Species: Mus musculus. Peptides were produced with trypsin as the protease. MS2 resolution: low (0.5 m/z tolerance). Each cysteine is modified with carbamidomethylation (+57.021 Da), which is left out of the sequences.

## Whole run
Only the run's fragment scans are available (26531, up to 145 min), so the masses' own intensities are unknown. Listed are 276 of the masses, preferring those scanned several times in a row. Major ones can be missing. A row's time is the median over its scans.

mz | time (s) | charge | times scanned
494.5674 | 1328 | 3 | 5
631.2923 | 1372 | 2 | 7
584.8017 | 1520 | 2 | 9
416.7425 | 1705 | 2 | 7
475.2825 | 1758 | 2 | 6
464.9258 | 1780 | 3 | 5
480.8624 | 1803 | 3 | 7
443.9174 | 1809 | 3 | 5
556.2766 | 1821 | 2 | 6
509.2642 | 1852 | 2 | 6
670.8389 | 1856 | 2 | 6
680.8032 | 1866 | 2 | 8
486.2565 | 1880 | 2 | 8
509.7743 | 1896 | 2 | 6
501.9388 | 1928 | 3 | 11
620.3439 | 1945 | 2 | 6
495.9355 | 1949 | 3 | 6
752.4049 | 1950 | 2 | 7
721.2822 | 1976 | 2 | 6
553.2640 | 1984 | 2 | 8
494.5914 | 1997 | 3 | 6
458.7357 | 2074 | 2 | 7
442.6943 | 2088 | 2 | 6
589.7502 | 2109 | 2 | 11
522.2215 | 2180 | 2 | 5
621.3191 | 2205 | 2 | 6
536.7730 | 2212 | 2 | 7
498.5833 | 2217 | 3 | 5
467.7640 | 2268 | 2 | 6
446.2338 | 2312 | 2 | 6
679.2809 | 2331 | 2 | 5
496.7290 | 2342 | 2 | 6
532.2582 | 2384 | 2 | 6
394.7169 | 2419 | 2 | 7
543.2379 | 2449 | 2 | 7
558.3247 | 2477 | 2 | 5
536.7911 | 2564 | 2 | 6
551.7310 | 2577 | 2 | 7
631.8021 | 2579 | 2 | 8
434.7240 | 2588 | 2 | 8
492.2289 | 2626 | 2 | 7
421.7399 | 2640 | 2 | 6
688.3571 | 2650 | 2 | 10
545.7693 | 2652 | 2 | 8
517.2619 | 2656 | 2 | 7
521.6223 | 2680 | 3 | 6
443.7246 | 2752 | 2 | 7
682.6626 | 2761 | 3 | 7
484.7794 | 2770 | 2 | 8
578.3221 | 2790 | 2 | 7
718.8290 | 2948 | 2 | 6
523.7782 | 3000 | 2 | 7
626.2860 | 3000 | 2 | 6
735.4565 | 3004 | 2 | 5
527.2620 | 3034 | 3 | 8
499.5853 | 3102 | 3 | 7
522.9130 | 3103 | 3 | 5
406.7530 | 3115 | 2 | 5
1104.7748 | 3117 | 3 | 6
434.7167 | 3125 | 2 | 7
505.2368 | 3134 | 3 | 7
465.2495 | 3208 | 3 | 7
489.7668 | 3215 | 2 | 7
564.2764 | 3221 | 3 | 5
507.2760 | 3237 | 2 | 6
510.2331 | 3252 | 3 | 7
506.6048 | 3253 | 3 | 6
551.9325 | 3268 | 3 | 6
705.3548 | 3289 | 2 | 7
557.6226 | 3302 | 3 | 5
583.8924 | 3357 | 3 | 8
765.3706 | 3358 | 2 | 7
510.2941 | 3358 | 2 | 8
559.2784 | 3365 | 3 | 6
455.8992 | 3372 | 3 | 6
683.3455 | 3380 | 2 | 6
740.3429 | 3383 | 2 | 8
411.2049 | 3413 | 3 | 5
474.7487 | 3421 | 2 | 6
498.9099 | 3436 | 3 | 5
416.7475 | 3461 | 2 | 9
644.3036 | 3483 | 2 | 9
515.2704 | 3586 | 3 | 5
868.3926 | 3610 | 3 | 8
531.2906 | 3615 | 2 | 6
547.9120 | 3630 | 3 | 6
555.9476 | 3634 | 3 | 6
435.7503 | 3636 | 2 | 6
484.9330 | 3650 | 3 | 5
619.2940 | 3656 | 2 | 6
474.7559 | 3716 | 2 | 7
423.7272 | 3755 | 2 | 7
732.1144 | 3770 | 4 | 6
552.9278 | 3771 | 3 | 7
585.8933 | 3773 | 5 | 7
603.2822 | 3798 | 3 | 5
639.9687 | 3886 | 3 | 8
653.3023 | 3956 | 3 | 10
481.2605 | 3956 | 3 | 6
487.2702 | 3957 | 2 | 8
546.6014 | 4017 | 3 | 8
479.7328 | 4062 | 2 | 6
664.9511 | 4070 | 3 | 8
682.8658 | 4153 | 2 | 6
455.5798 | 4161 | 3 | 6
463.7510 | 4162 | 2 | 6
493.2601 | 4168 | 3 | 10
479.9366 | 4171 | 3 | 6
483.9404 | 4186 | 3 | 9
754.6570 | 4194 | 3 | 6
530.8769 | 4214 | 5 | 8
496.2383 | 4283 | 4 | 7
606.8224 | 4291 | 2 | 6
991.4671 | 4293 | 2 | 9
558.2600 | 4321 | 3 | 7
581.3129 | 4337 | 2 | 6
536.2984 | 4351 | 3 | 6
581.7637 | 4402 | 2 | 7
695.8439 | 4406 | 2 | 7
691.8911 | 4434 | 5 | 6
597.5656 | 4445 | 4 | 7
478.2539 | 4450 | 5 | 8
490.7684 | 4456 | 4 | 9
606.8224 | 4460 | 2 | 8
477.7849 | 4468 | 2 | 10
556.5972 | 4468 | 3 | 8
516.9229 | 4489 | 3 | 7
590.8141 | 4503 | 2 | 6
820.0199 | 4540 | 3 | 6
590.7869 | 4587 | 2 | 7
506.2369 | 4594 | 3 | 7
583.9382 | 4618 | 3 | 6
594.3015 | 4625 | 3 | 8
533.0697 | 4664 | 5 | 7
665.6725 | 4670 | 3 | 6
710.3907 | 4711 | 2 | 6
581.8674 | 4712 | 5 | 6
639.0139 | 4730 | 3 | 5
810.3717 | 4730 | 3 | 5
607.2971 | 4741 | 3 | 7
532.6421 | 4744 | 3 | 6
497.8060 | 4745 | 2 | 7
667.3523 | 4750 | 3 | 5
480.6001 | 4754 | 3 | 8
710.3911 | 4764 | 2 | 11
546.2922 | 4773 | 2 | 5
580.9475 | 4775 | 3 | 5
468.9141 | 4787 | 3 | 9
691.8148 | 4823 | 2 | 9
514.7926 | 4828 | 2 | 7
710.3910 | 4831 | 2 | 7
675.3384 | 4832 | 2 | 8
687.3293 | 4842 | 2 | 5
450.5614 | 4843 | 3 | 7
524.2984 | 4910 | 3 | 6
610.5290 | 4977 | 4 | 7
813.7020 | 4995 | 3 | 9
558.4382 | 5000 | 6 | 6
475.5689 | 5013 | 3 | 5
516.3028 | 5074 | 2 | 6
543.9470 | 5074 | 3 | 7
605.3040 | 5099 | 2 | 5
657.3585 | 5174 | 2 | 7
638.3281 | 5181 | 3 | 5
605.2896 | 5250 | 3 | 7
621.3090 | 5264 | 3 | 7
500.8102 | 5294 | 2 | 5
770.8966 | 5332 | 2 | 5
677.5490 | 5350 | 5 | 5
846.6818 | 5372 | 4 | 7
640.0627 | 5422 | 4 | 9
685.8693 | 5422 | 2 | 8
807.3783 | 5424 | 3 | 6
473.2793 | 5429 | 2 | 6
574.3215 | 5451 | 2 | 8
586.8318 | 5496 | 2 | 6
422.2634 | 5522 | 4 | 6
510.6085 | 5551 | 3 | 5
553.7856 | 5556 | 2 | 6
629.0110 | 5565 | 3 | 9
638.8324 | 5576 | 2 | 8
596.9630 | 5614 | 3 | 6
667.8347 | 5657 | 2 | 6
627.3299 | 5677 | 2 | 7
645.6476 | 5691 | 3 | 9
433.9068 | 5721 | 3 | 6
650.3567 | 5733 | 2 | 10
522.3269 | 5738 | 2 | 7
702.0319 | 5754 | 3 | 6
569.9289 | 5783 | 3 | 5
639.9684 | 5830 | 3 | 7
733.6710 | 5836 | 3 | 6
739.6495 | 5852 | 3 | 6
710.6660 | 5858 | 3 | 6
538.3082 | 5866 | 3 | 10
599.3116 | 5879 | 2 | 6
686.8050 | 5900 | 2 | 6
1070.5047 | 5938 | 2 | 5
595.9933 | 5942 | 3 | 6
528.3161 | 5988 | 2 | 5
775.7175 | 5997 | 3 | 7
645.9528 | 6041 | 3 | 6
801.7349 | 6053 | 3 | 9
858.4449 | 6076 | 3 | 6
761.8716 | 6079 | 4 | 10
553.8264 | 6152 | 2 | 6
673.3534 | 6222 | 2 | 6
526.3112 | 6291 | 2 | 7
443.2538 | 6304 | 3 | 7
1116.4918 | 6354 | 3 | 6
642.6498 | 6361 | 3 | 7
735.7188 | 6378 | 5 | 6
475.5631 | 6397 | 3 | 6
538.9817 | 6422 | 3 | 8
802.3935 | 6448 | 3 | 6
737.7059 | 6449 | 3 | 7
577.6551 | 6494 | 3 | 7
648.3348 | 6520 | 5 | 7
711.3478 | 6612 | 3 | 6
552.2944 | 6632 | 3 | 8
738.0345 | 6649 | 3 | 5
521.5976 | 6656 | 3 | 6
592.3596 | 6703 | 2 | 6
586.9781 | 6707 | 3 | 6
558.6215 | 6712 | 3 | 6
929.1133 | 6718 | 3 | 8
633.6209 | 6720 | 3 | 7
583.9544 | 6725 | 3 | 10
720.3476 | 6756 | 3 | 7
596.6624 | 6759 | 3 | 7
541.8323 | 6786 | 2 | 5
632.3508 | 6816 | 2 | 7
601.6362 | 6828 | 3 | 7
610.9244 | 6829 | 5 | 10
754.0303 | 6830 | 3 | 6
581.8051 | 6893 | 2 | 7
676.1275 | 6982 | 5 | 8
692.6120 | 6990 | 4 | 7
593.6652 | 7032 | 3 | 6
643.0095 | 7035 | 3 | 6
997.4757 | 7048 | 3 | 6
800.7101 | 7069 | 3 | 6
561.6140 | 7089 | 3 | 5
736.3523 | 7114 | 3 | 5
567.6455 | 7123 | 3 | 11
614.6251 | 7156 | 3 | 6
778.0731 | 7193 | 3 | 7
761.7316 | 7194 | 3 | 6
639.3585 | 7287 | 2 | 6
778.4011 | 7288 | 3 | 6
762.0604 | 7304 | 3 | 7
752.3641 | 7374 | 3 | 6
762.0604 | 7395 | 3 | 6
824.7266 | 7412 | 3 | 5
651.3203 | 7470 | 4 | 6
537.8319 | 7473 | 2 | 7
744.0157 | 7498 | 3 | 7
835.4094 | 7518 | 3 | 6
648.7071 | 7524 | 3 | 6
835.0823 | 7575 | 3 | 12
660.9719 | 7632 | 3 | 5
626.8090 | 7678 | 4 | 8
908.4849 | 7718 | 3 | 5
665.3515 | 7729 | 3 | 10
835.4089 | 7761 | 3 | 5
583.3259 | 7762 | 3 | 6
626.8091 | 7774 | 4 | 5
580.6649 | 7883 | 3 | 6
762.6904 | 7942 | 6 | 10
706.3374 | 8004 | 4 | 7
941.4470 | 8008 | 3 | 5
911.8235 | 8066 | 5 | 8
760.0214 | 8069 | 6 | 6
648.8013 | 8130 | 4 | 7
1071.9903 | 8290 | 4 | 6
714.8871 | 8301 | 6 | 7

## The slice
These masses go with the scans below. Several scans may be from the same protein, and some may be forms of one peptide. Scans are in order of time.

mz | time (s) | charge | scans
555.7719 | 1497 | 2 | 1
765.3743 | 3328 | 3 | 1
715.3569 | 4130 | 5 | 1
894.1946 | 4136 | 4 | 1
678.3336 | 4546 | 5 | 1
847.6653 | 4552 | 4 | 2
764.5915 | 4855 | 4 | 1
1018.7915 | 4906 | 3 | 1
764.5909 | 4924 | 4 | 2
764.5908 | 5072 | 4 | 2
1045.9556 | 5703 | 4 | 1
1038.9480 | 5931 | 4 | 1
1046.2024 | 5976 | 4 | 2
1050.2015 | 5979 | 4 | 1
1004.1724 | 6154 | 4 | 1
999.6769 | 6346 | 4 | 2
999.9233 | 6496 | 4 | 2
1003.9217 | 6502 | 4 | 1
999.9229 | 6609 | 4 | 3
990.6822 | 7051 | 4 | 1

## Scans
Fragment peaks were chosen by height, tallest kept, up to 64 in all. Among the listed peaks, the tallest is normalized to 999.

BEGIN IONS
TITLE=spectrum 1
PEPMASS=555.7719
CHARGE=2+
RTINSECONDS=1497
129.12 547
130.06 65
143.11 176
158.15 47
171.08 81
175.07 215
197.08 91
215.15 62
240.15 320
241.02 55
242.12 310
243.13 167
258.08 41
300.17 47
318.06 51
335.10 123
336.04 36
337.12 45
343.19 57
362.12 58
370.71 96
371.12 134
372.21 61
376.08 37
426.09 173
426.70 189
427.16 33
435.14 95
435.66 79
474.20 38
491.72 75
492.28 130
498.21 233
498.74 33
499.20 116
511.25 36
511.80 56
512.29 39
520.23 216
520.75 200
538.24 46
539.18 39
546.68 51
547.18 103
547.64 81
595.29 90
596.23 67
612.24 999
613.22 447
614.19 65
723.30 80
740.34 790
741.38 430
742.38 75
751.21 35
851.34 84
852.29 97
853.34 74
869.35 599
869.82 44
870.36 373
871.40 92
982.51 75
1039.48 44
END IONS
Proposed sequence: AGLEKNYCR
Confidence: very strong, 99%
From: Plasminogen (Plg, P20918)
Peaks accounted for: 129.12 (b2); 158.15 (y1-NH3); 175.07 (y1); 242.12 (b3); 318.06 (y2-NH3); 335.10 (y2); 343.19 (a4); 370.71 (y5²⁺); 371.12 (b4); 435.14 (y6²⁺); 491.72 (y7²⁺); 498.21 (y3); 520.23 (y8²⁺); 546.68 (parent-H2O²⁺); 595.29 (b6-H2O); 612.24 (y4); 723.30 (y5-NH3); 740.34 (y5); 741.38 (y5 isotope); 851.34 (y6-H2O); 852.29 (y6-NH3); 869.35 (y6); 982.51 (y7); 1039.48 (y8)

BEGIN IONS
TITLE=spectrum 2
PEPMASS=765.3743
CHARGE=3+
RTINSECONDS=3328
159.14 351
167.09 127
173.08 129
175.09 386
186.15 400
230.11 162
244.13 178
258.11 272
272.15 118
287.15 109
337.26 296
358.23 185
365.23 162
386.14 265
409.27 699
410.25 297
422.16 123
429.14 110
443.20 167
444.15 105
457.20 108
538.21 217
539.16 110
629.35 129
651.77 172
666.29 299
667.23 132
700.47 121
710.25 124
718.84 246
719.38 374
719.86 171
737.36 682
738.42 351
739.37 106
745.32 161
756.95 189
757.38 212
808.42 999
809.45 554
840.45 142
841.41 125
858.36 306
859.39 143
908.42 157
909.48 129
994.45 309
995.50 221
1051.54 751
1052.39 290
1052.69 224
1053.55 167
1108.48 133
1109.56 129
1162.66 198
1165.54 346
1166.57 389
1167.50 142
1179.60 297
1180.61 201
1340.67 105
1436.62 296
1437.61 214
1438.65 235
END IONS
Proposed sequence: GKTAVTAAGTPCQGWAAQEPHR
Confidence: very strong, 99%
From: Plasminogen (Plg, P20918)
Peaks accounted for: 159.14 (Imm-W); 175.09 (y1); 186.15 (b2); 287.15 (b3); 358.23 (b4); 409.27 (y3); 457.20 (b5); 538.21 (y4); 629.35 (b7); 666.29 (y5); 667.23 (y5 isotope); 700.47 (b8); 718.84 (y12²⁺); 737.36 (y6); 738.42 (y6 isotope); 757.38 (b9); 808.42 (y7); 809.45 (y7 isotope); 840.45 (b10-H2O); 858.36 (b10); 859.39 (b10 isotope); 994.45 (y8); 995.50 (y8 isotope); 1051.54 (y9); 1052.39 (y9 isotope); 1179.60 (y10); 1180.61 (y10 isotope); 1436.62 (y12); 1437.61 (y12 isotope)

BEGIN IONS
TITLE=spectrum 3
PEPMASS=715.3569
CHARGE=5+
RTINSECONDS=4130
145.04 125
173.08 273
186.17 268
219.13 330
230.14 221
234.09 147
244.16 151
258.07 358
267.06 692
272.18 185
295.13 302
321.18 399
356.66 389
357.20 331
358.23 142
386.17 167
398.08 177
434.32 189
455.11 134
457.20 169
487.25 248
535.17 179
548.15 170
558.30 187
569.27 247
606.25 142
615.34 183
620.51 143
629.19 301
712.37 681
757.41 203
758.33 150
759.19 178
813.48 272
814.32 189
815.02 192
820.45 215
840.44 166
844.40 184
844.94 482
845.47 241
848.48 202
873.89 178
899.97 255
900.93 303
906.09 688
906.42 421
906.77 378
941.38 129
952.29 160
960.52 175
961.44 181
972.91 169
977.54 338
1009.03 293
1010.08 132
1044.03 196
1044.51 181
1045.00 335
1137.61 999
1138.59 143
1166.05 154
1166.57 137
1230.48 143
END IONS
Compared with scan 2, this peptide measures about 1278.65 Da heavier. Shared peaks include that scan's b2, b5, b7 and b9.
Proposed sequence: GKTAVTAAGTPCQGWAAQEPHRHSIFTPQTNPR
Confidence: very strong, 99%
From: Plasminogen (Plg, P20918)
Peaks accounted for: 186.17 (b2); 244.16 (y4²⁺); 272.18 (y2); 356.66 (y6²⁺); 386.17 (y3); 457.20 (b5); 487.25 (y4); 558.30 (b6); 615.34 (y5); 629.19 (b7); 712.37 (y6); 757.41 (b9); 813.48 (y7); 815.02 (b17²⁺); 840.44 (b10-H2O); 844.40 (y14²⁺); 906.09 (y23³⁺); 960.52 (y8); 972.91 (y16²⁺); 1044.03 (y18²⁺); 1166.05 (y20²⁺)

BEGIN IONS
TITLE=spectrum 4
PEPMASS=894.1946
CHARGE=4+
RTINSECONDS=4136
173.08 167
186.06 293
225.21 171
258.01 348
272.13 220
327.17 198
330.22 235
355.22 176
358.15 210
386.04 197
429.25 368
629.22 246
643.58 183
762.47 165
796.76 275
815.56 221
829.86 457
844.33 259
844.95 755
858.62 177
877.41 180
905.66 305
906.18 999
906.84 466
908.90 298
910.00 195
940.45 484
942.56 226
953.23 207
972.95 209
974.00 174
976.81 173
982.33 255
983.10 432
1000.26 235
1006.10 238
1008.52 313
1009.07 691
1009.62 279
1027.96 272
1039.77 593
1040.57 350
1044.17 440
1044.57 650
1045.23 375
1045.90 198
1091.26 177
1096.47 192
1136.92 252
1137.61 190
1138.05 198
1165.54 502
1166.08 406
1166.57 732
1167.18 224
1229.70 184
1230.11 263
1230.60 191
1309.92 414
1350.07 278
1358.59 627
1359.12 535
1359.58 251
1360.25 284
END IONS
Proposed sequence: GKTAVTAAGTPCQGWAAQEPHRHSIFTPQTNPR as its M+1 isotope
Confidence: strong, 95%
From: Plasminogen (Plg, P20918)
Peaks accounted for: 186.06 (b2); 272.13 (y2); 330.22 (a4); 358.15 (b4); 386.04 (y3); 629.22 (b7); 858.62 (b10); 906.18 (y23³⁺); 908.90 (y15²⁺); 942.56 (y8-H2O); 972.95 (y16²⁺); 982.33 (y26³⁺); 983.10 (b20-H2O²⁺); 1006.10 (y27³⁺); 1008.52 (y17²⁺); 1039.77 (y28³⁺); 1044.17 (y18²⁺); 1096.47 (y30³⁺); 1136.92 (y19²⁺); 1165.54 (y20²⁺); 1229.70 (y21²⁺); 1309.92 (y22²⁺); 1358.59 (y23²⁺)

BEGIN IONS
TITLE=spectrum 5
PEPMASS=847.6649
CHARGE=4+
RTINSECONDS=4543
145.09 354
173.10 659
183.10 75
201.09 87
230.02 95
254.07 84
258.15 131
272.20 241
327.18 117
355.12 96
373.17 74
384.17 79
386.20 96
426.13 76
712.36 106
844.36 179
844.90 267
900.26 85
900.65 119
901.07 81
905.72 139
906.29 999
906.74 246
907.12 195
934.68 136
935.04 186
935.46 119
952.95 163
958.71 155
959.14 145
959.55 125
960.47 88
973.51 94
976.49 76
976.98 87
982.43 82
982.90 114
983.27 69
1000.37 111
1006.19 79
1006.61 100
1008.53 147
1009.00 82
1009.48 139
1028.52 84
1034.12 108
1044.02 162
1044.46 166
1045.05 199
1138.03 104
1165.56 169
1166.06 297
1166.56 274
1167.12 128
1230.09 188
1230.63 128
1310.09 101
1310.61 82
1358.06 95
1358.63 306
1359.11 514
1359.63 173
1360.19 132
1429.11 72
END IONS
Against scan 3, this peptide measures about 185.12 Da lighter. The peaks in common include scan 3's y3, y6, y18²⁺ and y20²⁺. Moved by the same mass: that scan's b6 to 373.17 (b4 here).
Proposed sequence: TAVTAAGTPCQGWAAQEPHRHSIFTPQTNPR
Confidence: very strong, 99%
From: Plasminogen (Plg, P20918)
Peaks accounted for: 145.09 (a2); 173.10 (b2); 254.07 (b3-H2O or y2-H2O); 272.20 (y2 or b3); 373.17 (b4); 386.20 (y3); 426.13 (b5-H2O); 712.36 (y6); 982.43 (y26³⁺); 1006.19 (y27³⁺); 1008.53 (y17²⁺); 1044.46 (y18²⁺); 1166.06 (y20²⁺); 1230.09 (y21²⁺); 1310.09 (y22²⁺); 1358.63 (y23²⁺)

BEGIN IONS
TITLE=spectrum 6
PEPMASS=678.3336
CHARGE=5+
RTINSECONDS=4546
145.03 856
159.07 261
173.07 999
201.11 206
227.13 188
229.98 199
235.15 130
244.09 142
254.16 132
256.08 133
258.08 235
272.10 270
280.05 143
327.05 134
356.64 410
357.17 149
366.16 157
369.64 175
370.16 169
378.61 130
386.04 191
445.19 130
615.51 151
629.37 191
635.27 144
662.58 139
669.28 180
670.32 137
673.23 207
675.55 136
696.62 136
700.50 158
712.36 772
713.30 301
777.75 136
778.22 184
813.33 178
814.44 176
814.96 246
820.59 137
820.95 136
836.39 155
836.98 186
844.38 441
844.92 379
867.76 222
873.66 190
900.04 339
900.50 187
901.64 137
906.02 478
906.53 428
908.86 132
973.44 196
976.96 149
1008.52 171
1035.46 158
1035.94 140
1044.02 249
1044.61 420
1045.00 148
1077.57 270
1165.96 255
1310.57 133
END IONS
The same neutral mass as scan 5, at another charge and at about the same time. The peaks in common include scan 5's b2, y3, y6, y17²⁺ and y18²⁺.
Proposed sequence: TAVTAAGTPCQGWAAQEPHRHSIFTPQTNPR
Confidence: very strong, 99%
From: Plasminogen (Plg, P20918)
Peaks accounted for: 145.03 (a2); 159.07 (Imm-W); 173.07 (b2); 244.09 (a3 or y4²⁺); 254.16 (b3-H2O or y2-H2O); 272.10 (y2 or b3); 356.64 (y6²⁺); 386.04 (y3); 673.23 (b8); 696.62 (y18³⁺); 712.36 (y6); 713.30 (y6 isotope); 813.33 (y7); 844.38 (y14²⁺); 873.66 (y22³⁺); 906.02 (y23³⁺); 908.86 (y15²⁺); 973.44 (y16²⁺); 1008.52 (y17²⁺); 1044.02 (y18²⁺)

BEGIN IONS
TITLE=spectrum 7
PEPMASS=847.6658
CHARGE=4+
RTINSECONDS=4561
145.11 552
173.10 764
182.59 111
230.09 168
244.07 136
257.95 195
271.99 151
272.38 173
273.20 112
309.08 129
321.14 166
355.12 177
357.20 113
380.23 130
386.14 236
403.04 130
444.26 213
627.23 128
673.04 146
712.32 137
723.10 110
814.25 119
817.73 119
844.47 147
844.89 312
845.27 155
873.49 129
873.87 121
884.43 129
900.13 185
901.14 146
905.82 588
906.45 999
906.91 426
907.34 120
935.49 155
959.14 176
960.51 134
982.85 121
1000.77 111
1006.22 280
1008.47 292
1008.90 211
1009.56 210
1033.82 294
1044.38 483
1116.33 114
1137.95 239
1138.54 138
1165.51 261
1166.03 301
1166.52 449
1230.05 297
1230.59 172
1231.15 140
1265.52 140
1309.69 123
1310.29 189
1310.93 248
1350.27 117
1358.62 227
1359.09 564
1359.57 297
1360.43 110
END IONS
Same neutral mass as scan 6, in a different charge state and at about the same time. The peaks in common include that scan's b2, y3, y6, y17²⁺, y18²⁺ and y23³⁺.
Proposed sequence: TAVTAAGTPCQGWAAQEPHRHSIFTPQTNPR
Confidence: very strong, 99%
From: Plasminogen (Plg, P20918)
Peaks accounted for: 145.11 (a2); 173.10 (b2); 244.07 (a3 or y4²⁺); 271.99 (y2 or b3); 355.12 (b4-H2O); 386.14 (y3); 444.26 (b5); 712.32 (y6); 844.89 (y14²⁺); 905.82 (y23³⁺); 960.51 (y8); 1008.47 (y17²⁺); 1044.38 (y18²⁺); 1166.03 (y20²⁺); 1230.05 (y21²⁺); 1309.69 (y22²⁺); 1358.62 (y23²⁺)

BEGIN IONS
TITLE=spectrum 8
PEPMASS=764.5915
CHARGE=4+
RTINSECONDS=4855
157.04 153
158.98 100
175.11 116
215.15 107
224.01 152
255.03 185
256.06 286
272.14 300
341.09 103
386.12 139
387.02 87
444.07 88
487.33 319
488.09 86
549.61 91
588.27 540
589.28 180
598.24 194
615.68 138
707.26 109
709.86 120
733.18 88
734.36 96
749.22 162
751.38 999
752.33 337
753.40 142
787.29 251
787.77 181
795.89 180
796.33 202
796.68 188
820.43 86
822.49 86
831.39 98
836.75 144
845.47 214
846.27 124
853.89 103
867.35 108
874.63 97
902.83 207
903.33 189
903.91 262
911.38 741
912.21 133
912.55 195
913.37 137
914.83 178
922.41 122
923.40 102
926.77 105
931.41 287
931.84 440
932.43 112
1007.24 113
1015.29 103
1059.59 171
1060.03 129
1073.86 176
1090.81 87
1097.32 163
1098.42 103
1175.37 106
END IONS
Proposed sequence: AGLEKNYCRNPDGDVN(+0.98)GPWCYTTNPR
Confidence: very weak, 35%
From: Plasminogen (Plg, P20918), if the peptide is right
Peaks accounted for: 157.04 (y1-H2O); 158.98 (Imm-W); 175.11 (y1); 272.14 (y2); 386.12 (y3); 487.33 (y4); 588.27 (y5); 589.28 (y5 isotope); 734.36 (y6-NH3); 751.38 (y6); 752.33 (y6 isotope); 796.33 (b14²⁺); 845.47 (b15²⁺); 902.83 (b16²⁺); 911.38 (y7); 912.21 (y7 isotope); 922.41 (b17-H2O²⁺); 931.84 (b17²⁺); 1097.32 (y8); 1098.42 (y8 isotope)

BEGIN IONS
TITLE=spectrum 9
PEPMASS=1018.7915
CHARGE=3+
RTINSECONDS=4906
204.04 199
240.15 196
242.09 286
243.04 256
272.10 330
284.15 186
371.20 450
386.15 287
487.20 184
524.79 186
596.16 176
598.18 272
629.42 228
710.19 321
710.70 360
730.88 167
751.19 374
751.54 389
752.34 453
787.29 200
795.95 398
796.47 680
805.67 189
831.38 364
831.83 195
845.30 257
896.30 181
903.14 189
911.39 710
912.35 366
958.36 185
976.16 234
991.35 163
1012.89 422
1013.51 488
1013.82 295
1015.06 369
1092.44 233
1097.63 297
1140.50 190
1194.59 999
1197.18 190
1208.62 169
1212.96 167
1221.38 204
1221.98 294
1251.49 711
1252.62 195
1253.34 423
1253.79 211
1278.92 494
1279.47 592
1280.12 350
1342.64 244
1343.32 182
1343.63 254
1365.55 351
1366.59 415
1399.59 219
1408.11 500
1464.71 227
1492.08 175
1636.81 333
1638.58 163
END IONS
Relative to scan 1, the neutral mass is about 1943.82 Da heavier. Shared peaks include scan 1's b3 and b4. Shifted by that mass, divided by the ion's charge: that scan's y5²⁺ to 1342.64 (y22²⁺ here), y8²⁺ to 1492.08 (y25²⁺ here).
Proposed sequence: AGLEKNYCRNPDGDVNGPWCYTTNPR
Confidence: very strong, 99%
From: Plasminogen (Plg, P20918)
Peaks accounted for: 242.09 (b3); 272.10 (y2); 371.20 (b4); 386.15 (y3); 487.20 (y4); 596.16 (b6-NH3 or b16-H2O³⁺); 710.19 (b12²⁺); 751.54 (y6); 787.29 (b14-NH3²⁺ or b14-H2O²⁺); 795.95 (b14²⁺); 845.30 (b15²⁺); 911.39 (y7); 912.35 (y7 isotope); 976.16 (y24³⁺); 1012.89 (parent-H2O³⁺); 1092.44 (b9); 1097.63 (y8); 1194.59 (y9); 1221.98 (y20²⁺); 1251.49 (y10); 1252.62 (y10 isotope); 1278.92 (y21²⁺); 1342.64 (y22²⁺); 1365.55 (y11); 1464.71 (y12); 1492.08 (y25²⁺); 1636.81 (y14)

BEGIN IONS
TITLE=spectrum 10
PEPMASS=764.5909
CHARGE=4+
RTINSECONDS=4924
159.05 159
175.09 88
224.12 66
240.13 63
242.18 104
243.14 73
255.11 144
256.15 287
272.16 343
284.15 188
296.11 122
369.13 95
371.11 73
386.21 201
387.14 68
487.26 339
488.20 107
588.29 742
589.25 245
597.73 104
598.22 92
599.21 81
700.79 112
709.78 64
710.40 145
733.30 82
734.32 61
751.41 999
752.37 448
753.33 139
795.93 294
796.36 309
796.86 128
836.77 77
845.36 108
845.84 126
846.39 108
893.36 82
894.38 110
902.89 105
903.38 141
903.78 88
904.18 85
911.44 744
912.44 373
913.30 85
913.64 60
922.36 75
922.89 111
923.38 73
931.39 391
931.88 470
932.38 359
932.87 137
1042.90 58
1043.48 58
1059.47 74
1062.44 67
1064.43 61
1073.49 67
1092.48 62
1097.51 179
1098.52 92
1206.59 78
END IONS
Compared with scan 9, the neutral mass is about 0.98 Da heavier. The peaks in common include scan 9's b12²⁺, b14²⁺, y2, y3, y4, y6, y7 and y8.
Proposed sequence: AGLEKNYCRNPDGDVN(+0.98)GPWCYTTNPR
Confidence: weak, 55%
Could also be: AGLEKNYCRN(+0.98)PDGDVNGPWCYTTNPR (very weak, 15%); AGLEKN(+0.98)YCRNPDGDVNGPWCYTTNPR (very weak, 10%)
From: Plasminogen (Plg, P20918), if the peptide is right
Peaks accounted for under the best match: 159.05 (Imm-W); 175.09 (y1); 224.12 (b3-H2O); 242.18 (b3); 255.11 (y2-NH3); 272.16 (y2); 369.13 (y3-NH3); 371.11 (b4); 386.21 (y3); 387.14 (y3 isotope); 487.26 (y4); 488.20 (y4 isotope); 588.29 (y5); 589.25 (y5 isotope); 597.73 (y9²⁺); 709.78 (b12²⁺); 733.30 (y12²⁺ or y6-H2O); 751.41 (y6); 752.37 (y6 isotope); 795.93 (b14²⁺); 845.84 (b15²⁺); 893.36 (y7-H2O); 903.38 (b16²⁺); 911.44 (y7); 912.44 (y7 isotope); 922.36 (b17-H2O²⁺); 931.88 (b17²⁺); 1092.48 (b9); 1097.51 (y8); 1098.52 (y8 isotope); 1206.59 (b10)

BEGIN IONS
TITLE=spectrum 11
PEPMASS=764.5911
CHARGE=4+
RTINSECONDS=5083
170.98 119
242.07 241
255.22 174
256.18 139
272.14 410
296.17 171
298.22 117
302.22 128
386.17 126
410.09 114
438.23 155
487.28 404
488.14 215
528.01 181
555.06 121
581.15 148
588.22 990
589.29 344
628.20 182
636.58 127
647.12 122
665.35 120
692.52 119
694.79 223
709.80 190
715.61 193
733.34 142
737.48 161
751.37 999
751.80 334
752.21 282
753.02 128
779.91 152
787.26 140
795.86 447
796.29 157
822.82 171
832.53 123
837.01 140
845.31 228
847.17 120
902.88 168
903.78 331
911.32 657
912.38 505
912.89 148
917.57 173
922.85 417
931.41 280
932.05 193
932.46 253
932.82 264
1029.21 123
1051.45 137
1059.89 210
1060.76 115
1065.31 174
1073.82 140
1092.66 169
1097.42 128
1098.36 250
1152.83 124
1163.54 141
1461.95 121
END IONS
Compared with scan 9, the neutral mass is about 0.98 Da heavier. The peaks in common include scan 9's b14²⁺, b15²⁺, y2, y3, y4, y6, y7 and y8.
Proposed sequence: AGLEKNYCRNPDGDVN(+0.98)GPWCYTTNPR
Confidence: strong, 95%
From: Plasminogen (Plg, P20918)
Peaks accounted for: 242.07 (b3); 272.14 (y2); 386.17 (y3); 487.28 (y4); 588.22 (y5); 589.29 (y5 isotope); 733.34 (y6-H2O or y12²⁺); 751.37 (y6); 795.86 (b14²⁺); 845.31 (b15²⁺); 902.88 (b16²⁺); 911.32 (y7); 931.41 (b17²⁺); 1092.66 (b9); 1097.42 (y8); 1152.83 (b20²⁺)

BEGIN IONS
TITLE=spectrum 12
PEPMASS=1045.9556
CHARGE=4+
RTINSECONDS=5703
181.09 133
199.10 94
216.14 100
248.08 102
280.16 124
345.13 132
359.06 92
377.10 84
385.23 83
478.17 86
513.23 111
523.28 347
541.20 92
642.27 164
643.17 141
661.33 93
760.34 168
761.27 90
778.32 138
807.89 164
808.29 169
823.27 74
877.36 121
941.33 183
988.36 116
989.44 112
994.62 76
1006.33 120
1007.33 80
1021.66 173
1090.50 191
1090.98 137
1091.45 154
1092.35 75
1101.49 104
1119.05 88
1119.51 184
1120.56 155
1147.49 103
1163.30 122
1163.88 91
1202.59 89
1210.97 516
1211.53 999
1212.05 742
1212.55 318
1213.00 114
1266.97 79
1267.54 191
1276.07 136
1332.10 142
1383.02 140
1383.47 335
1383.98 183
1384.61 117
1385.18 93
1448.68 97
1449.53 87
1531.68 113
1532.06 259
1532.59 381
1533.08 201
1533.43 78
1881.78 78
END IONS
Proposed sequence: CSETGGSVVELPTVSQEPSGPSDSETDCMYGNGKDYRGK
Confidence: strong, 90%
From: Plasminogen (Plg, P20918)
Peaks accounted for: 248.08 (b2); 359.06 (b3-H2O); 377.10 (b3); 478.17 (b4); 523.28 (y4); 661.33 (b7-H2O); 760.34 (b8-H2O); 761.27 (b8-H2O isotope); 778.32 (b8); 807.89 (y22³⁺); 823.27 (y7); 877.36 (b9); 988.36 (b10-H2O); 994.62 (y9); 1006.33 (b10); 1007.33 (b10 isotope); 1021.66 (y28³⁺); 1090.50 (y19²⁺); 1101.49 (b11-H2O); 1119.05 (y20²⁺); 1119.51 (b11); 1120.56 (b11 isotope); 1210.97 (y22²⁺); 1383.47 (y25²⁺); 1448.68 (y12); 1449.53 (y12 isotope); 1532.06 (y28²⁺)

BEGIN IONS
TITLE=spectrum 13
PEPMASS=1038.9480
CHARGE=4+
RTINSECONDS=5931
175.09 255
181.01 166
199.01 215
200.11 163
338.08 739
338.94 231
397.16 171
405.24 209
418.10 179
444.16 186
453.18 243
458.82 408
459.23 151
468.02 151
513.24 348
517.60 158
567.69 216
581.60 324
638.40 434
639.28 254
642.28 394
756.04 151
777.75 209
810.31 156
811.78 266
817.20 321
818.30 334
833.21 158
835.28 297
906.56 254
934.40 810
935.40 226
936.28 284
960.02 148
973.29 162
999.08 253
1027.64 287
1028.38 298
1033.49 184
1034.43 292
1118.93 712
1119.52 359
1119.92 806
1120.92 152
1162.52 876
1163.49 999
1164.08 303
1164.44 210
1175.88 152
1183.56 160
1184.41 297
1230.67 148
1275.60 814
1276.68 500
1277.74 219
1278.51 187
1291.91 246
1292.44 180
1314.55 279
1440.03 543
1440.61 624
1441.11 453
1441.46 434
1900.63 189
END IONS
Proposed sequence: RCSETGGSVVELPTVSQEPSGPSDSETDCMYGN(+0.98)GKDYR
Confidence: moderate, 80%
From: Plasminogen (Plg, P20918), if the peptide is right
Peaks accounted for: 175.09 (y1); 338.08 (y2); 418.10 (b8²⁺); 453.18 (y3); 468.02 (b9²⁺); 517.60 (b10²⁺); 581.60 (y4 or b11²⁺); 638.40 (y5); 810.31 (y7); 818.30 (b8-NH3); 835.28 (b8); 906.56 (y15²⁺); 934.40 (b9); 935.40 (b9 isotope); 973.29 (y8); 1033.49 (b10); 1034.43 (parent-H2O⁴⁺); 1118.93 (y20²⁺); 1162.52 (b11); 1183.56 (y21²⁺); 1275.60 (b12); 1276.68 (b12 isotope); 1440.03 (y26²⁺)

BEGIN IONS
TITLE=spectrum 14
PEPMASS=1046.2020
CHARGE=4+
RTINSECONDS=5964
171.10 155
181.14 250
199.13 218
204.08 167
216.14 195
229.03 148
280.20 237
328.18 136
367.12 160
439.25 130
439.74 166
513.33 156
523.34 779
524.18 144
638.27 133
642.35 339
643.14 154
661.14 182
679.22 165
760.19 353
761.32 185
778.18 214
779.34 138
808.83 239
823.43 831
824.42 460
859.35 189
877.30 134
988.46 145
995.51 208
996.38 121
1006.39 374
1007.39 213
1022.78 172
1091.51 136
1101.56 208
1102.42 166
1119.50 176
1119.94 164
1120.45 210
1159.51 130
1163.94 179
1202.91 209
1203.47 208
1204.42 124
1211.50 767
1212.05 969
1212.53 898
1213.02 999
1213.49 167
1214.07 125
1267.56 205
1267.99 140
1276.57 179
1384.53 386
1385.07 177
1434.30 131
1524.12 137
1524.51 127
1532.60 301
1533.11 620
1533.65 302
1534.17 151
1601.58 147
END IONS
Relative to scan 12, the neutral mass is about 0.99 Da heavier. The peaks in common include scan 12's b8, b9, b10, y4 and y7.
Proposed sequence: CSETGGSVVELPTVSQEPSGPSDSETDCMYGN(+0.98)GKDYRGK
Confidence: moderate, 80%
From: Plasminogen (Plg, P20918), if the peptide is right
Peaks accounted for: 204.08 (y2); 523.34 (y4); 524.18 (y4 isotope); 638.27 (y5); 661.14 (b7-H2O); 679.22 (b7); 778.18 (b8); 779.34 (b8 isotope); 823.43 (y7); 824.42 (y7 isotope); 859.35 (b9-H2O); 877.30 (b9); 988.46 (b10-H2O); 995.51 (y9); 996.38 (y9 isotope); 1006.39 (b10); 1007.39 (b10 isotope); 1101.56 (b11-H2O); 1102.42 (b11-H2O isotope); 1119.94 (y20²⁺); 1211.50 (y22²⁺); 1532.60 (y28²⁺)

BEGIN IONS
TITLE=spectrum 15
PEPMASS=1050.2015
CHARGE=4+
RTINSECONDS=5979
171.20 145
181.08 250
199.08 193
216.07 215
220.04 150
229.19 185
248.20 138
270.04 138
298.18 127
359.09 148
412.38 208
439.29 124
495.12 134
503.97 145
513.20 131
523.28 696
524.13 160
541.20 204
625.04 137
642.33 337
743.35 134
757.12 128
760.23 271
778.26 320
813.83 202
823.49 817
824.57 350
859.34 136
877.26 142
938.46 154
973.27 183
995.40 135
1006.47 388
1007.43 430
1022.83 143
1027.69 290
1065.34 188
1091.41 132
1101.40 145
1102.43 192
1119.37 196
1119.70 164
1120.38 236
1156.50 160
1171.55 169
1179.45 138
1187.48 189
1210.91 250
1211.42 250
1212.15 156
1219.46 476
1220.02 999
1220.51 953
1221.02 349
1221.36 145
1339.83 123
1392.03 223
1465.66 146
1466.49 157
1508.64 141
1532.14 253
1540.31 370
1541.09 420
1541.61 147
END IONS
Compared with scan 12, this peptide measures about 16.98 Da heavier. The peaks in common include that scan's b2, b8, b9, b10, b11, y4 and y7. Moved by the same mass, divided by the ion's charge: that scan's y12 to 1465.66, y22²⁺ to 1219.46, y25²⁺ to 1392.03, y28²⁺ to 1540.31.
Proposed sequence: CSETGGSVVELPTVSQEPSGPSDSETDCM(+15.99)YGN(+0.98)GKDYRGK
Confidence: strong, 85%
From: Plasminogen (Plg, P20918)
Peaks accounted for: 220.04 (a2); 248.20 (b2); 359.09 (b3-H2O); 412.38 (y7²⁺); 503.97 (b10²⁺); 523.28 (y4); 524.13 (y4 isotope); 760.23 (b8-H2O); 778.26 (b8); 823.49 (y7); 824.57 (y7 isotope); 859.34 (b9-H2O); 877.26 (b9); 938.46 (y8); 973.27 (b19²⁺); 995.40 (y9); 1006.47 (b10); 1101.40 (b11-H2O); 1119.37 (b11); 1219.46 (y22²⁺); 1392.03 (y25²⁺); 1465.66 (y12); 1466.49 (y12 isotope); 1540.31 (y28²⁺)

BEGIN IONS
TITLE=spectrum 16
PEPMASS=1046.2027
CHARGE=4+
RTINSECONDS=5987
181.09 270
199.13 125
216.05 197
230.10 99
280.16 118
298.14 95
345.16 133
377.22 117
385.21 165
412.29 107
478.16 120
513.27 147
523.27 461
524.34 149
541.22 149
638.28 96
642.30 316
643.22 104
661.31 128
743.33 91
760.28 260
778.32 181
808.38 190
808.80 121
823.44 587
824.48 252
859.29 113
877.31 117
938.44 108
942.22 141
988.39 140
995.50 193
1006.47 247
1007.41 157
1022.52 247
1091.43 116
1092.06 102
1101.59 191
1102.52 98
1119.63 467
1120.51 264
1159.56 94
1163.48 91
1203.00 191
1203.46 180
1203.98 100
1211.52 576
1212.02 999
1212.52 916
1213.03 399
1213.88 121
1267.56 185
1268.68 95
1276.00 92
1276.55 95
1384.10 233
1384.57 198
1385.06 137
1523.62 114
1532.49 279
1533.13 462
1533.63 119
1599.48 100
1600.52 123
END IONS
Relative to scan 12, the neutral mass is about 0.99 Da heavier. Shared peaks include that scan's b3, b4, b8, b9, b10, y4, y7 and y28²⁺.
Proposed sequence: CSETGGSVVELPTVSQEPSGPSDSETDCMYGN(+0.98)GKDYRGK
Confidence: strong, 85%
From: Plasminogen (Plg, P20918)
Peaks accounted for: 230.10 (b2-H2O); 377.22 (b3); 412.29 (y7²⁺); 478.16 (b4); 523.27 (y4); 524.34 (y4 isotope); 638.28 (y5); 661.31 (b7-H2O); 760.28 (b8-H2O); 778.32 (b8); 823.44 (y7); 824.48 (y7 isotope); 859.29 (b9-H2O); 877.31 (b9); 938.44 (y8); 988.39 (b10-H2O); 995.50 (y9); 1006.47 (b10); 1007.41 (b10 isotope); 1091.43 (y19²⁺ or a11); 1101.59 (b11-H2O); 1102.52 (b11-H2O isotope); 1119.63 (y20²⁺); 1211.52 (y22²⁺); 1276.00 (y23²⁺); 1532.49 (y28²⁺)

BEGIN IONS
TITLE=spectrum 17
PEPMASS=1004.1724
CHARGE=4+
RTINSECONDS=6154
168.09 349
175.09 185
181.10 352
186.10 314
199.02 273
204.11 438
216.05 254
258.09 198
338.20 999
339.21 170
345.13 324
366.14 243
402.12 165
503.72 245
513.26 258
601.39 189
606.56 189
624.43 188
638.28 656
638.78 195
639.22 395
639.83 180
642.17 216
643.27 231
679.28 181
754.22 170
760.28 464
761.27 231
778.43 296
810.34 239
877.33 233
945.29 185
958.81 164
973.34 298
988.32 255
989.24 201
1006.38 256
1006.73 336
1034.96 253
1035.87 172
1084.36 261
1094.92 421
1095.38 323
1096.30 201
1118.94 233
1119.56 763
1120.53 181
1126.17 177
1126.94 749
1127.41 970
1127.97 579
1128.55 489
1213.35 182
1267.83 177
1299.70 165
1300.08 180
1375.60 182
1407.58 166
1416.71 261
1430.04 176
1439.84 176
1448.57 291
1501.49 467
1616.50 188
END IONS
Proposed sequence: CSETGGSVVELPTVSQEPSGPSDSETDCM(+15.99)YGN(+0.98)GKDYR as its M+1 isotope
Confidence: strong, 90%
From: Plasminogen (Plg, P20918)
Peaks accounted for: 175.09 (y1); 338.20 (y2); 638.28 (y5); 679.28 (b7); 760.28 (b8-H2O); 761.27 (b8-H2O isotope); 778.43 (b8); 810.34 (y7); 877.33 (b9); 973.34 (y8 or b19²⁺); 988.32 (b10-H2O); 989.24 (b10-H2O isotope); 1006.38 (b10); 1034.96 (y18²⁺); 1119.56 (b11); 1127.41 (y20²⁺); 1416.71 (b14)

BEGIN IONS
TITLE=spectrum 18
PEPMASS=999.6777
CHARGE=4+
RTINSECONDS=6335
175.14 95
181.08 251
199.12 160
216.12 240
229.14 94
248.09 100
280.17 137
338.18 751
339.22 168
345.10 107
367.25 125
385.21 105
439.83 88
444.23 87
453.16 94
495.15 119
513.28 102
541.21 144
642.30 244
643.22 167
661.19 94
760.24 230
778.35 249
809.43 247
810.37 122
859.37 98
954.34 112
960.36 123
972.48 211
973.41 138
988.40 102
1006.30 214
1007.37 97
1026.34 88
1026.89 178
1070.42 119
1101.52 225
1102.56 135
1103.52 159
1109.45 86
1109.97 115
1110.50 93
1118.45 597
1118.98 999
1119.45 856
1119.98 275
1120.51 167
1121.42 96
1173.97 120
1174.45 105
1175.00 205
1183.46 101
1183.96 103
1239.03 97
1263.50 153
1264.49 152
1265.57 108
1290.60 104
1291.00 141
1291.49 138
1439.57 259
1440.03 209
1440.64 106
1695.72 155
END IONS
Against scan 12, this peptide measures about 185.11 Da lighter. Shared peaks include that scan's b2, b8, b10 and b11. Moved by the same mass, divided by the ion's charge: scan 12's y4 to 338.18 (y2 here), y9 to 809.43 (y7 here), y12 to 1263.50 (y10 here), y20²⁺ to 1026.89 (y18²⁺ here), y22²⁺ to 1118.45 (y20²⁺ here).
Proposed sequence: CSETGGSVVELPTVSQEPSGPSDSETDCMYGNGKDYR
Confidence: very strong, 99%
From: Plasminogen (Plg, P20918)
Peaks accounted for: 175.14 (y1); 248.09 (b2); 338.18 (y2); 453.16 (y3); 661.19 (b7-H2O); 760.24 (b8-H2O); 778.35 (b8); 809.43 (y7); 810.37 (y7 isotope); 859.37 (b9-H2O); 972.48 (y8); 973.41 (y8 isotope); 988.40 (b10-H2O); 1006.30 (b10); 1007.37 (b10 isotope); 1026.89 (y18²⁺); 1070.42 (y19²⁺); 1101.52 (b11-H2O); 1102.56 (b11-H2O isotope); 1103.52 (y9); 1109.45 (y20-H2O²⁺); 1118.45 (y20²⁺); 1119.45 (b11); 1173.97 (y21-H2O²⁺ or y33³⁺); 1183.46 (y21²⁺); 1263.50 (y10); 1264.49 (y10 isotope); 1291.00 (y23²⁺); 1439.57 (y26²⁺); 1695.72 (y14)

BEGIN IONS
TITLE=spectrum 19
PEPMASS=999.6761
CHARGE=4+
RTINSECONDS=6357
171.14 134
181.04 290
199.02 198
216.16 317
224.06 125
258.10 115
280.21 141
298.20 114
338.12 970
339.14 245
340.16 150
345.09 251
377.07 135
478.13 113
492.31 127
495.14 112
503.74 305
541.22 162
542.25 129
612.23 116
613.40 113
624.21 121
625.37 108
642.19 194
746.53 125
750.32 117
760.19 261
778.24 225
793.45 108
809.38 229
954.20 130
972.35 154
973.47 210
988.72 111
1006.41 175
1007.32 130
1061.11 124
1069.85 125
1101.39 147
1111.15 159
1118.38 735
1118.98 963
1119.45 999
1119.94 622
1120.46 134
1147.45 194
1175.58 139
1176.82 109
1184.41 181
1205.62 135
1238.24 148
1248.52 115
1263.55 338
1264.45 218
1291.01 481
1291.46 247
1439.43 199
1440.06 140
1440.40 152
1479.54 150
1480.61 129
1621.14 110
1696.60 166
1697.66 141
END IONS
Same precursor as scan 18 and at about the same time. Recurring here: that scan's b11, y2, y7, y8, y10, y20²⁺, y23²⁺ and y26²⁺.
Proposed sequence: CSETGGSVVELPTVSQEPSGPSDSETDCMYGNGKDYR
Confidence: strong, 90%
From: Plasminogen (Plg, P20918)
Peaks accounted for: 338.12 (y2); 377.07 (b3); 478.13 (b4); 503.74 (b10²⁺); 750.32 (a8); 760.19 (b8-H2O); 778.24 (b8); 809.38 (y7); 972.35 (y8); 1006.41 (b10); 1007.32 (b10 isotope); 1061.11 (y19-H2O²⁺); 1069.85 (y19²⁺); 1101.39 (b11-H2O); 1118.38 (y20²⁺); 1119.45 (b11); 1263.55 (y10); 1264.45 (y10 isotope); 1291.01 (y23²⁺); 1439.43 (y26²⁺); 1479.54 (y12); 1480.61 (y12 isotope)

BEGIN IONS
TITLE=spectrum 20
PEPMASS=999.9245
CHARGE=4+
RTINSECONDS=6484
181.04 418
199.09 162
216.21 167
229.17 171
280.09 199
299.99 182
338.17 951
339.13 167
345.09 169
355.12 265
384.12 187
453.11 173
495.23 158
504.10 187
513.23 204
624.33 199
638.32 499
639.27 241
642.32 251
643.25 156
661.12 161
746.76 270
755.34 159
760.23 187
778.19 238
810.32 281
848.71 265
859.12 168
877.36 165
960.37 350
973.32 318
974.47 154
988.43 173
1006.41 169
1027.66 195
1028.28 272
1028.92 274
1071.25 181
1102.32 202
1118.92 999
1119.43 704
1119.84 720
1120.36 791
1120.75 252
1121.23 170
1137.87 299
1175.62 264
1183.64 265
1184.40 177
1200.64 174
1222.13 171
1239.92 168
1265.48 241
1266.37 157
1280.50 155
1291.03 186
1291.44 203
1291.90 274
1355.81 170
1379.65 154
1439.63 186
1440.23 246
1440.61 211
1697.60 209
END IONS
Against scan 18, the neutral mass is about 0.99 Da heavier. Shared peaks include that scan's b10, b11, y2, y3, y20²⁺, y21²⁺, y23²⁺ and y26²⁺.
Proposed sequence: CSETGGSVVELPTVSQEPSGPSDSETDCMYGN(+0.98)GKDYR
Confidence: strong, 85%
From: Plasminogen (Plg, P20918)
Peaks accounted for: 338.17 (y2); 453.11 (y3); 638.32 (y5); 639.27 (y5 isotope); 661.12 (b7-H2O); 760.23 (b8-H2O); 778.19 (b8); 810.32 (y7); 848.71 (y14²⁺); 877.36 (b9); 960.37 (y26³⁺); 973.32 (y8); 974.47 (y8 isotope); 988.43 (b10-H2O); 1006.41 (b10); 1118.92 (y20²⁺); 1119.43 (b11); 1183.64 (y21²⁺); 1291.44 (y23²⁺); 1439.63 (y26²⁺)

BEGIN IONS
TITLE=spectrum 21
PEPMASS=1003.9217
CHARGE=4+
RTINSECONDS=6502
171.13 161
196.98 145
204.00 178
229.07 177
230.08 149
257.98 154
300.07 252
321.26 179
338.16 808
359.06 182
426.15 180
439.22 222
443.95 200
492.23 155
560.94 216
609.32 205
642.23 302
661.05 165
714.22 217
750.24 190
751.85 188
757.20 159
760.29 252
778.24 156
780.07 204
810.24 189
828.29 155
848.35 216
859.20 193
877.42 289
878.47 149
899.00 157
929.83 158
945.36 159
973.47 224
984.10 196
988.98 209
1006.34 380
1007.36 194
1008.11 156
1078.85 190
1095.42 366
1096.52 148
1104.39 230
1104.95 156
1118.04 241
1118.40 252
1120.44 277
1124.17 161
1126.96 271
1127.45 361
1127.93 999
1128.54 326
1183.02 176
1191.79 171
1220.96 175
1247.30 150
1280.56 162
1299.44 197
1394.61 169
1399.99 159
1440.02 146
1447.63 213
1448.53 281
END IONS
Against scan 20, this peptide measures about 15.99 Da heavier. Recurring here: scan 20's b8, b9, b10, y2, y7 and y8. Shifted by that mass, divided by the ion's charge: that scan's y20²⁺ to 1126.96, y21²⁺ to 1191.79.
Proposed sequence: CSETGGSVVELPTVSQEPSGPSDSETDCM(+15.99)YGN(+0.98)GKDYR
Confidence: moderate, 80%
From: Plasminogen (Plg, P20918), if the peptide is right
Peaks accounted for: 338.16 (y2); 359.06 (b3-H2O); 560.94 (y9²⁺); 750.24 (a8); 751.85 (y20³⁺); 760.29 (b8-H2O); 778.24 (b8); 810.24 (y7); 877.42 (b9); 878.47 (b9 isotope); 929.83 (b18²⁺); 973.47 (y8); 1006.34 (b10); 1007.36 (b10 isotope); 1078.85 (y19²⁺); 1120.44 (y9); 1126.96 (y20²⁺); 1191.79 (y21²⁺); 1280.56 (y10); 1299.44 (y23²⁺ or b13-H2O)

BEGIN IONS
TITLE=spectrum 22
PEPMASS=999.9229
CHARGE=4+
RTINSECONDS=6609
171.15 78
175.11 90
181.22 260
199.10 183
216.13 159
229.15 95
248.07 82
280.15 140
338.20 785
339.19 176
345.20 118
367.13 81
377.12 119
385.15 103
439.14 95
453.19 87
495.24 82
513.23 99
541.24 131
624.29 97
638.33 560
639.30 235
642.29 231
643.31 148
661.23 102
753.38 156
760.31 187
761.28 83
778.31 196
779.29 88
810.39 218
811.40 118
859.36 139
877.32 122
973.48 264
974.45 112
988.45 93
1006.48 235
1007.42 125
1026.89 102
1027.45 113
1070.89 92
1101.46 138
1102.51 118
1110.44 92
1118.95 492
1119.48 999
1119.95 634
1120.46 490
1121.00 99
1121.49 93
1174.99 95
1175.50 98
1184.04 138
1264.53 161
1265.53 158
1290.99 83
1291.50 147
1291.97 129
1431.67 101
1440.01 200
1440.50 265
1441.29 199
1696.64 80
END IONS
Same precursor as scan 20, but 2 min later. The peaks in common include scan 20's y2, y3, y5, y7, y8, y20²⁺, y23²⁺ and y26²⁺.
Proposed sequence: CSETGGSVVELPTVSQEPSGPSDSETDCMYGN(+0.98)GKDYR
Confidence: strong, 90%
From: Plasminogen (Plg, P20918)
Peaks accounted for: 175.11 (y1); 248.07 (b2); 338.20 (y2); 377.12 (b3); 453.19 (y3); 638.33 (y5); 639.30 (y5 isotope); 661.23 (b7-H2O); 753.38 (y6); 760.31 (b8-H2O); 761.28 (b8-H2O isotope); 778.31 (b8); 779.29 (b8 isotope); 810.39 (y7); 811.40 (y7 isotope); 859.36 (b9-H2O); 877.32 (b9); 973.48 (y8); 974.45 (y8 isotope); 988.45 (b10-H2O); 1006.48 (b10); 1007.42 (b10 isotope); 1026.89 (y18²⁺); 1070.89 (y19²⁺); 1101.46 (b11-H2O); 1102.51 (b11-H2O isotope); 1118.95 (y20²⁺); 1119.48 (b11); 1264.53 (y10); 1265.53 (y10 isotope); 1291.50 (y23²⁺); 1440.01 (y26²⁺); 1696.64 (y14)

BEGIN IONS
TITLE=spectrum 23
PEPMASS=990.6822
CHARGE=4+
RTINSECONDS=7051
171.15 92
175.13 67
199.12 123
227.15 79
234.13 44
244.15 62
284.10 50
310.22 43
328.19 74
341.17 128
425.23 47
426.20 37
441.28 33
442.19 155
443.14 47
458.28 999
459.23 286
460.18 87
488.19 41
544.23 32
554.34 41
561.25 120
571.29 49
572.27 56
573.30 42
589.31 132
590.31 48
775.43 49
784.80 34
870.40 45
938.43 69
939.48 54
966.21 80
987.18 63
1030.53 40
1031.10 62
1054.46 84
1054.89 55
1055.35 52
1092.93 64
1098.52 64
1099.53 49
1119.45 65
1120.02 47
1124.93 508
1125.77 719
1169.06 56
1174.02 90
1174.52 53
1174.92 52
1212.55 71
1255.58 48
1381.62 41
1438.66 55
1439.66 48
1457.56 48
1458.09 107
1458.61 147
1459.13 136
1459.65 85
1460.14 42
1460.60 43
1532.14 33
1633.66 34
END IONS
Proposed sequence: TPENFPDAGLEMNYCRNPDGDKGPWCYTTDPSVR
Confidence: strong, 90%
From: Plasminogen (Plg, P20918)
Peaks accounted for: 171.15 (a2); 175.13 (y1); 199.12 (b2); 310.22 (b3-H2O); 328.19 (b3); 425.23 (b4-NH3); 441.28 (y4-NH3); 442.19 (b4); 443.14 (b4 isotope); 458.28 (y4); 459.23 (y4 isotope); 561.25 (a5); 571.29 (b5-H2O); 572.27 (b5-NH3); 589.31 (b5); 590.31 (b5 isotope); 775.43 (y7); 938.43 (y8); 1098.52 (y9); 1099.53 (y9 isotope); 1124.93 (y29³⁺); 1381.62 (y11); 1438.66 (y12); 1439.66 (y12 isotope)

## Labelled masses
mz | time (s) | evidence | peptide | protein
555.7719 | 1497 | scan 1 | AGLEKNYCR | Plg
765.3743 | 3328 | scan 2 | GKTAVTAAGTPCQGWAAQEPHR | Plg
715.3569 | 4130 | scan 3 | GKTAVTAAGTPCQGWAAQEPHRHSIFTPQTNPR | Plg
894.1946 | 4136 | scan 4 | GKTAVTAAGTPCQGWAAQEPHRHSIFTPQTNPR as its M+1 isotope | Plg
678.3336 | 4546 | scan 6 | TAVTAAGTPCQGWAAQEPHRHSIFTPQTNPR | Plg
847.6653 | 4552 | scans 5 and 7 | TAVTAAGTPCQGWAAQEPHRHSIFTPQTNPR | Plg
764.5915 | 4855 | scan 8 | AGLEKNYCRNPDGDVN(+0.98)GPWCYTTNPR (only a guess) | Plg, if the peptide is right
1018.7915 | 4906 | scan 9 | AGLEKNYCRNPDGDVNGPWCYTTNPR | Plg
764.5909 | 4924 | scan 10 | AGLEKNYCRNPDGDVN(+0.98)GPWCYTTNPR (uncertain) | Plg, if the peptide is right
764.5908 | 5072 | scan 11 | AGLEKNYCRNPDGDVN(+0.98)GPWCYTTNPR | Plg
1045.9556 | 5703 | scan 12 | CSETGGSVVELPTVSQEPSGPSDSETDCMYGNGKDYRGK | Plg
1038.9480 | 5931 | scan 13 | RCSETGGSVVELPTVSQEPSGPSDSETDCMYGN(+0.98)GKDYR (uncertain) | Plg, if the peptide is right
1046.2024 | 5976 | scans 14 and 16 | CSETGGSVVELPTVSQEPSGPSDSETDCMYGN(+0.98)GKDYRGK | Plg
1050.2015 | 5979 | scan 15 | CSETGGSVVELPTVSQEPSGPSDSETDCM(+15.99)YGN(+0.98)GKDYRGK | Plg
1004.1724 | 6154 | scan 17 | CSETGGSVVELPTVSQEPSGPSDSETDCM(+15.99)YGN(+0.98)GKDYR as its M+1 isotope | Plg
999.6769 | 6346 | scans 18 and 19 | CSETGGSVVELPTVSQEPSGPSDSETDCMYGNGKDYR | Plg
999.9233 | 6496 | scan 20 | CSETGGSVVELPTVSQEPSGPSDSETDCMYGN(+0.98)GKDYR | Plg
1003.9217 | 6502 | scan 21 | CSETGGSVVELPTVSQEPSGPSDSETDCM(+15.99)YGN(+0.98)GKDYR (uncertain) | Plg, if the peptide is right
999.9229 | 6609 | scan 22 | CSETGGSVVELPTVSQEPSGPSDSETDCMYGN(+0.98)GKDYR | Plg
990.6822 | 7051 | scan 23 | TPENFPDAGLEMNYCRNPDGDKGPWCYTTDPSVR | Plg

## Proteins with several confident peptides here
- Scans 1, 2, 3, 4, 5, 6, 7, 9, 11, 12, 15, 16, 17, 18, 19, 20, 22 and 23: 8 peptides of Plasminogen (Plg, P20918). These scans cover residues 412-445 and 454-549 of its 812 residues. Scans 8, 10, 13, 14 and 21 may belong here too.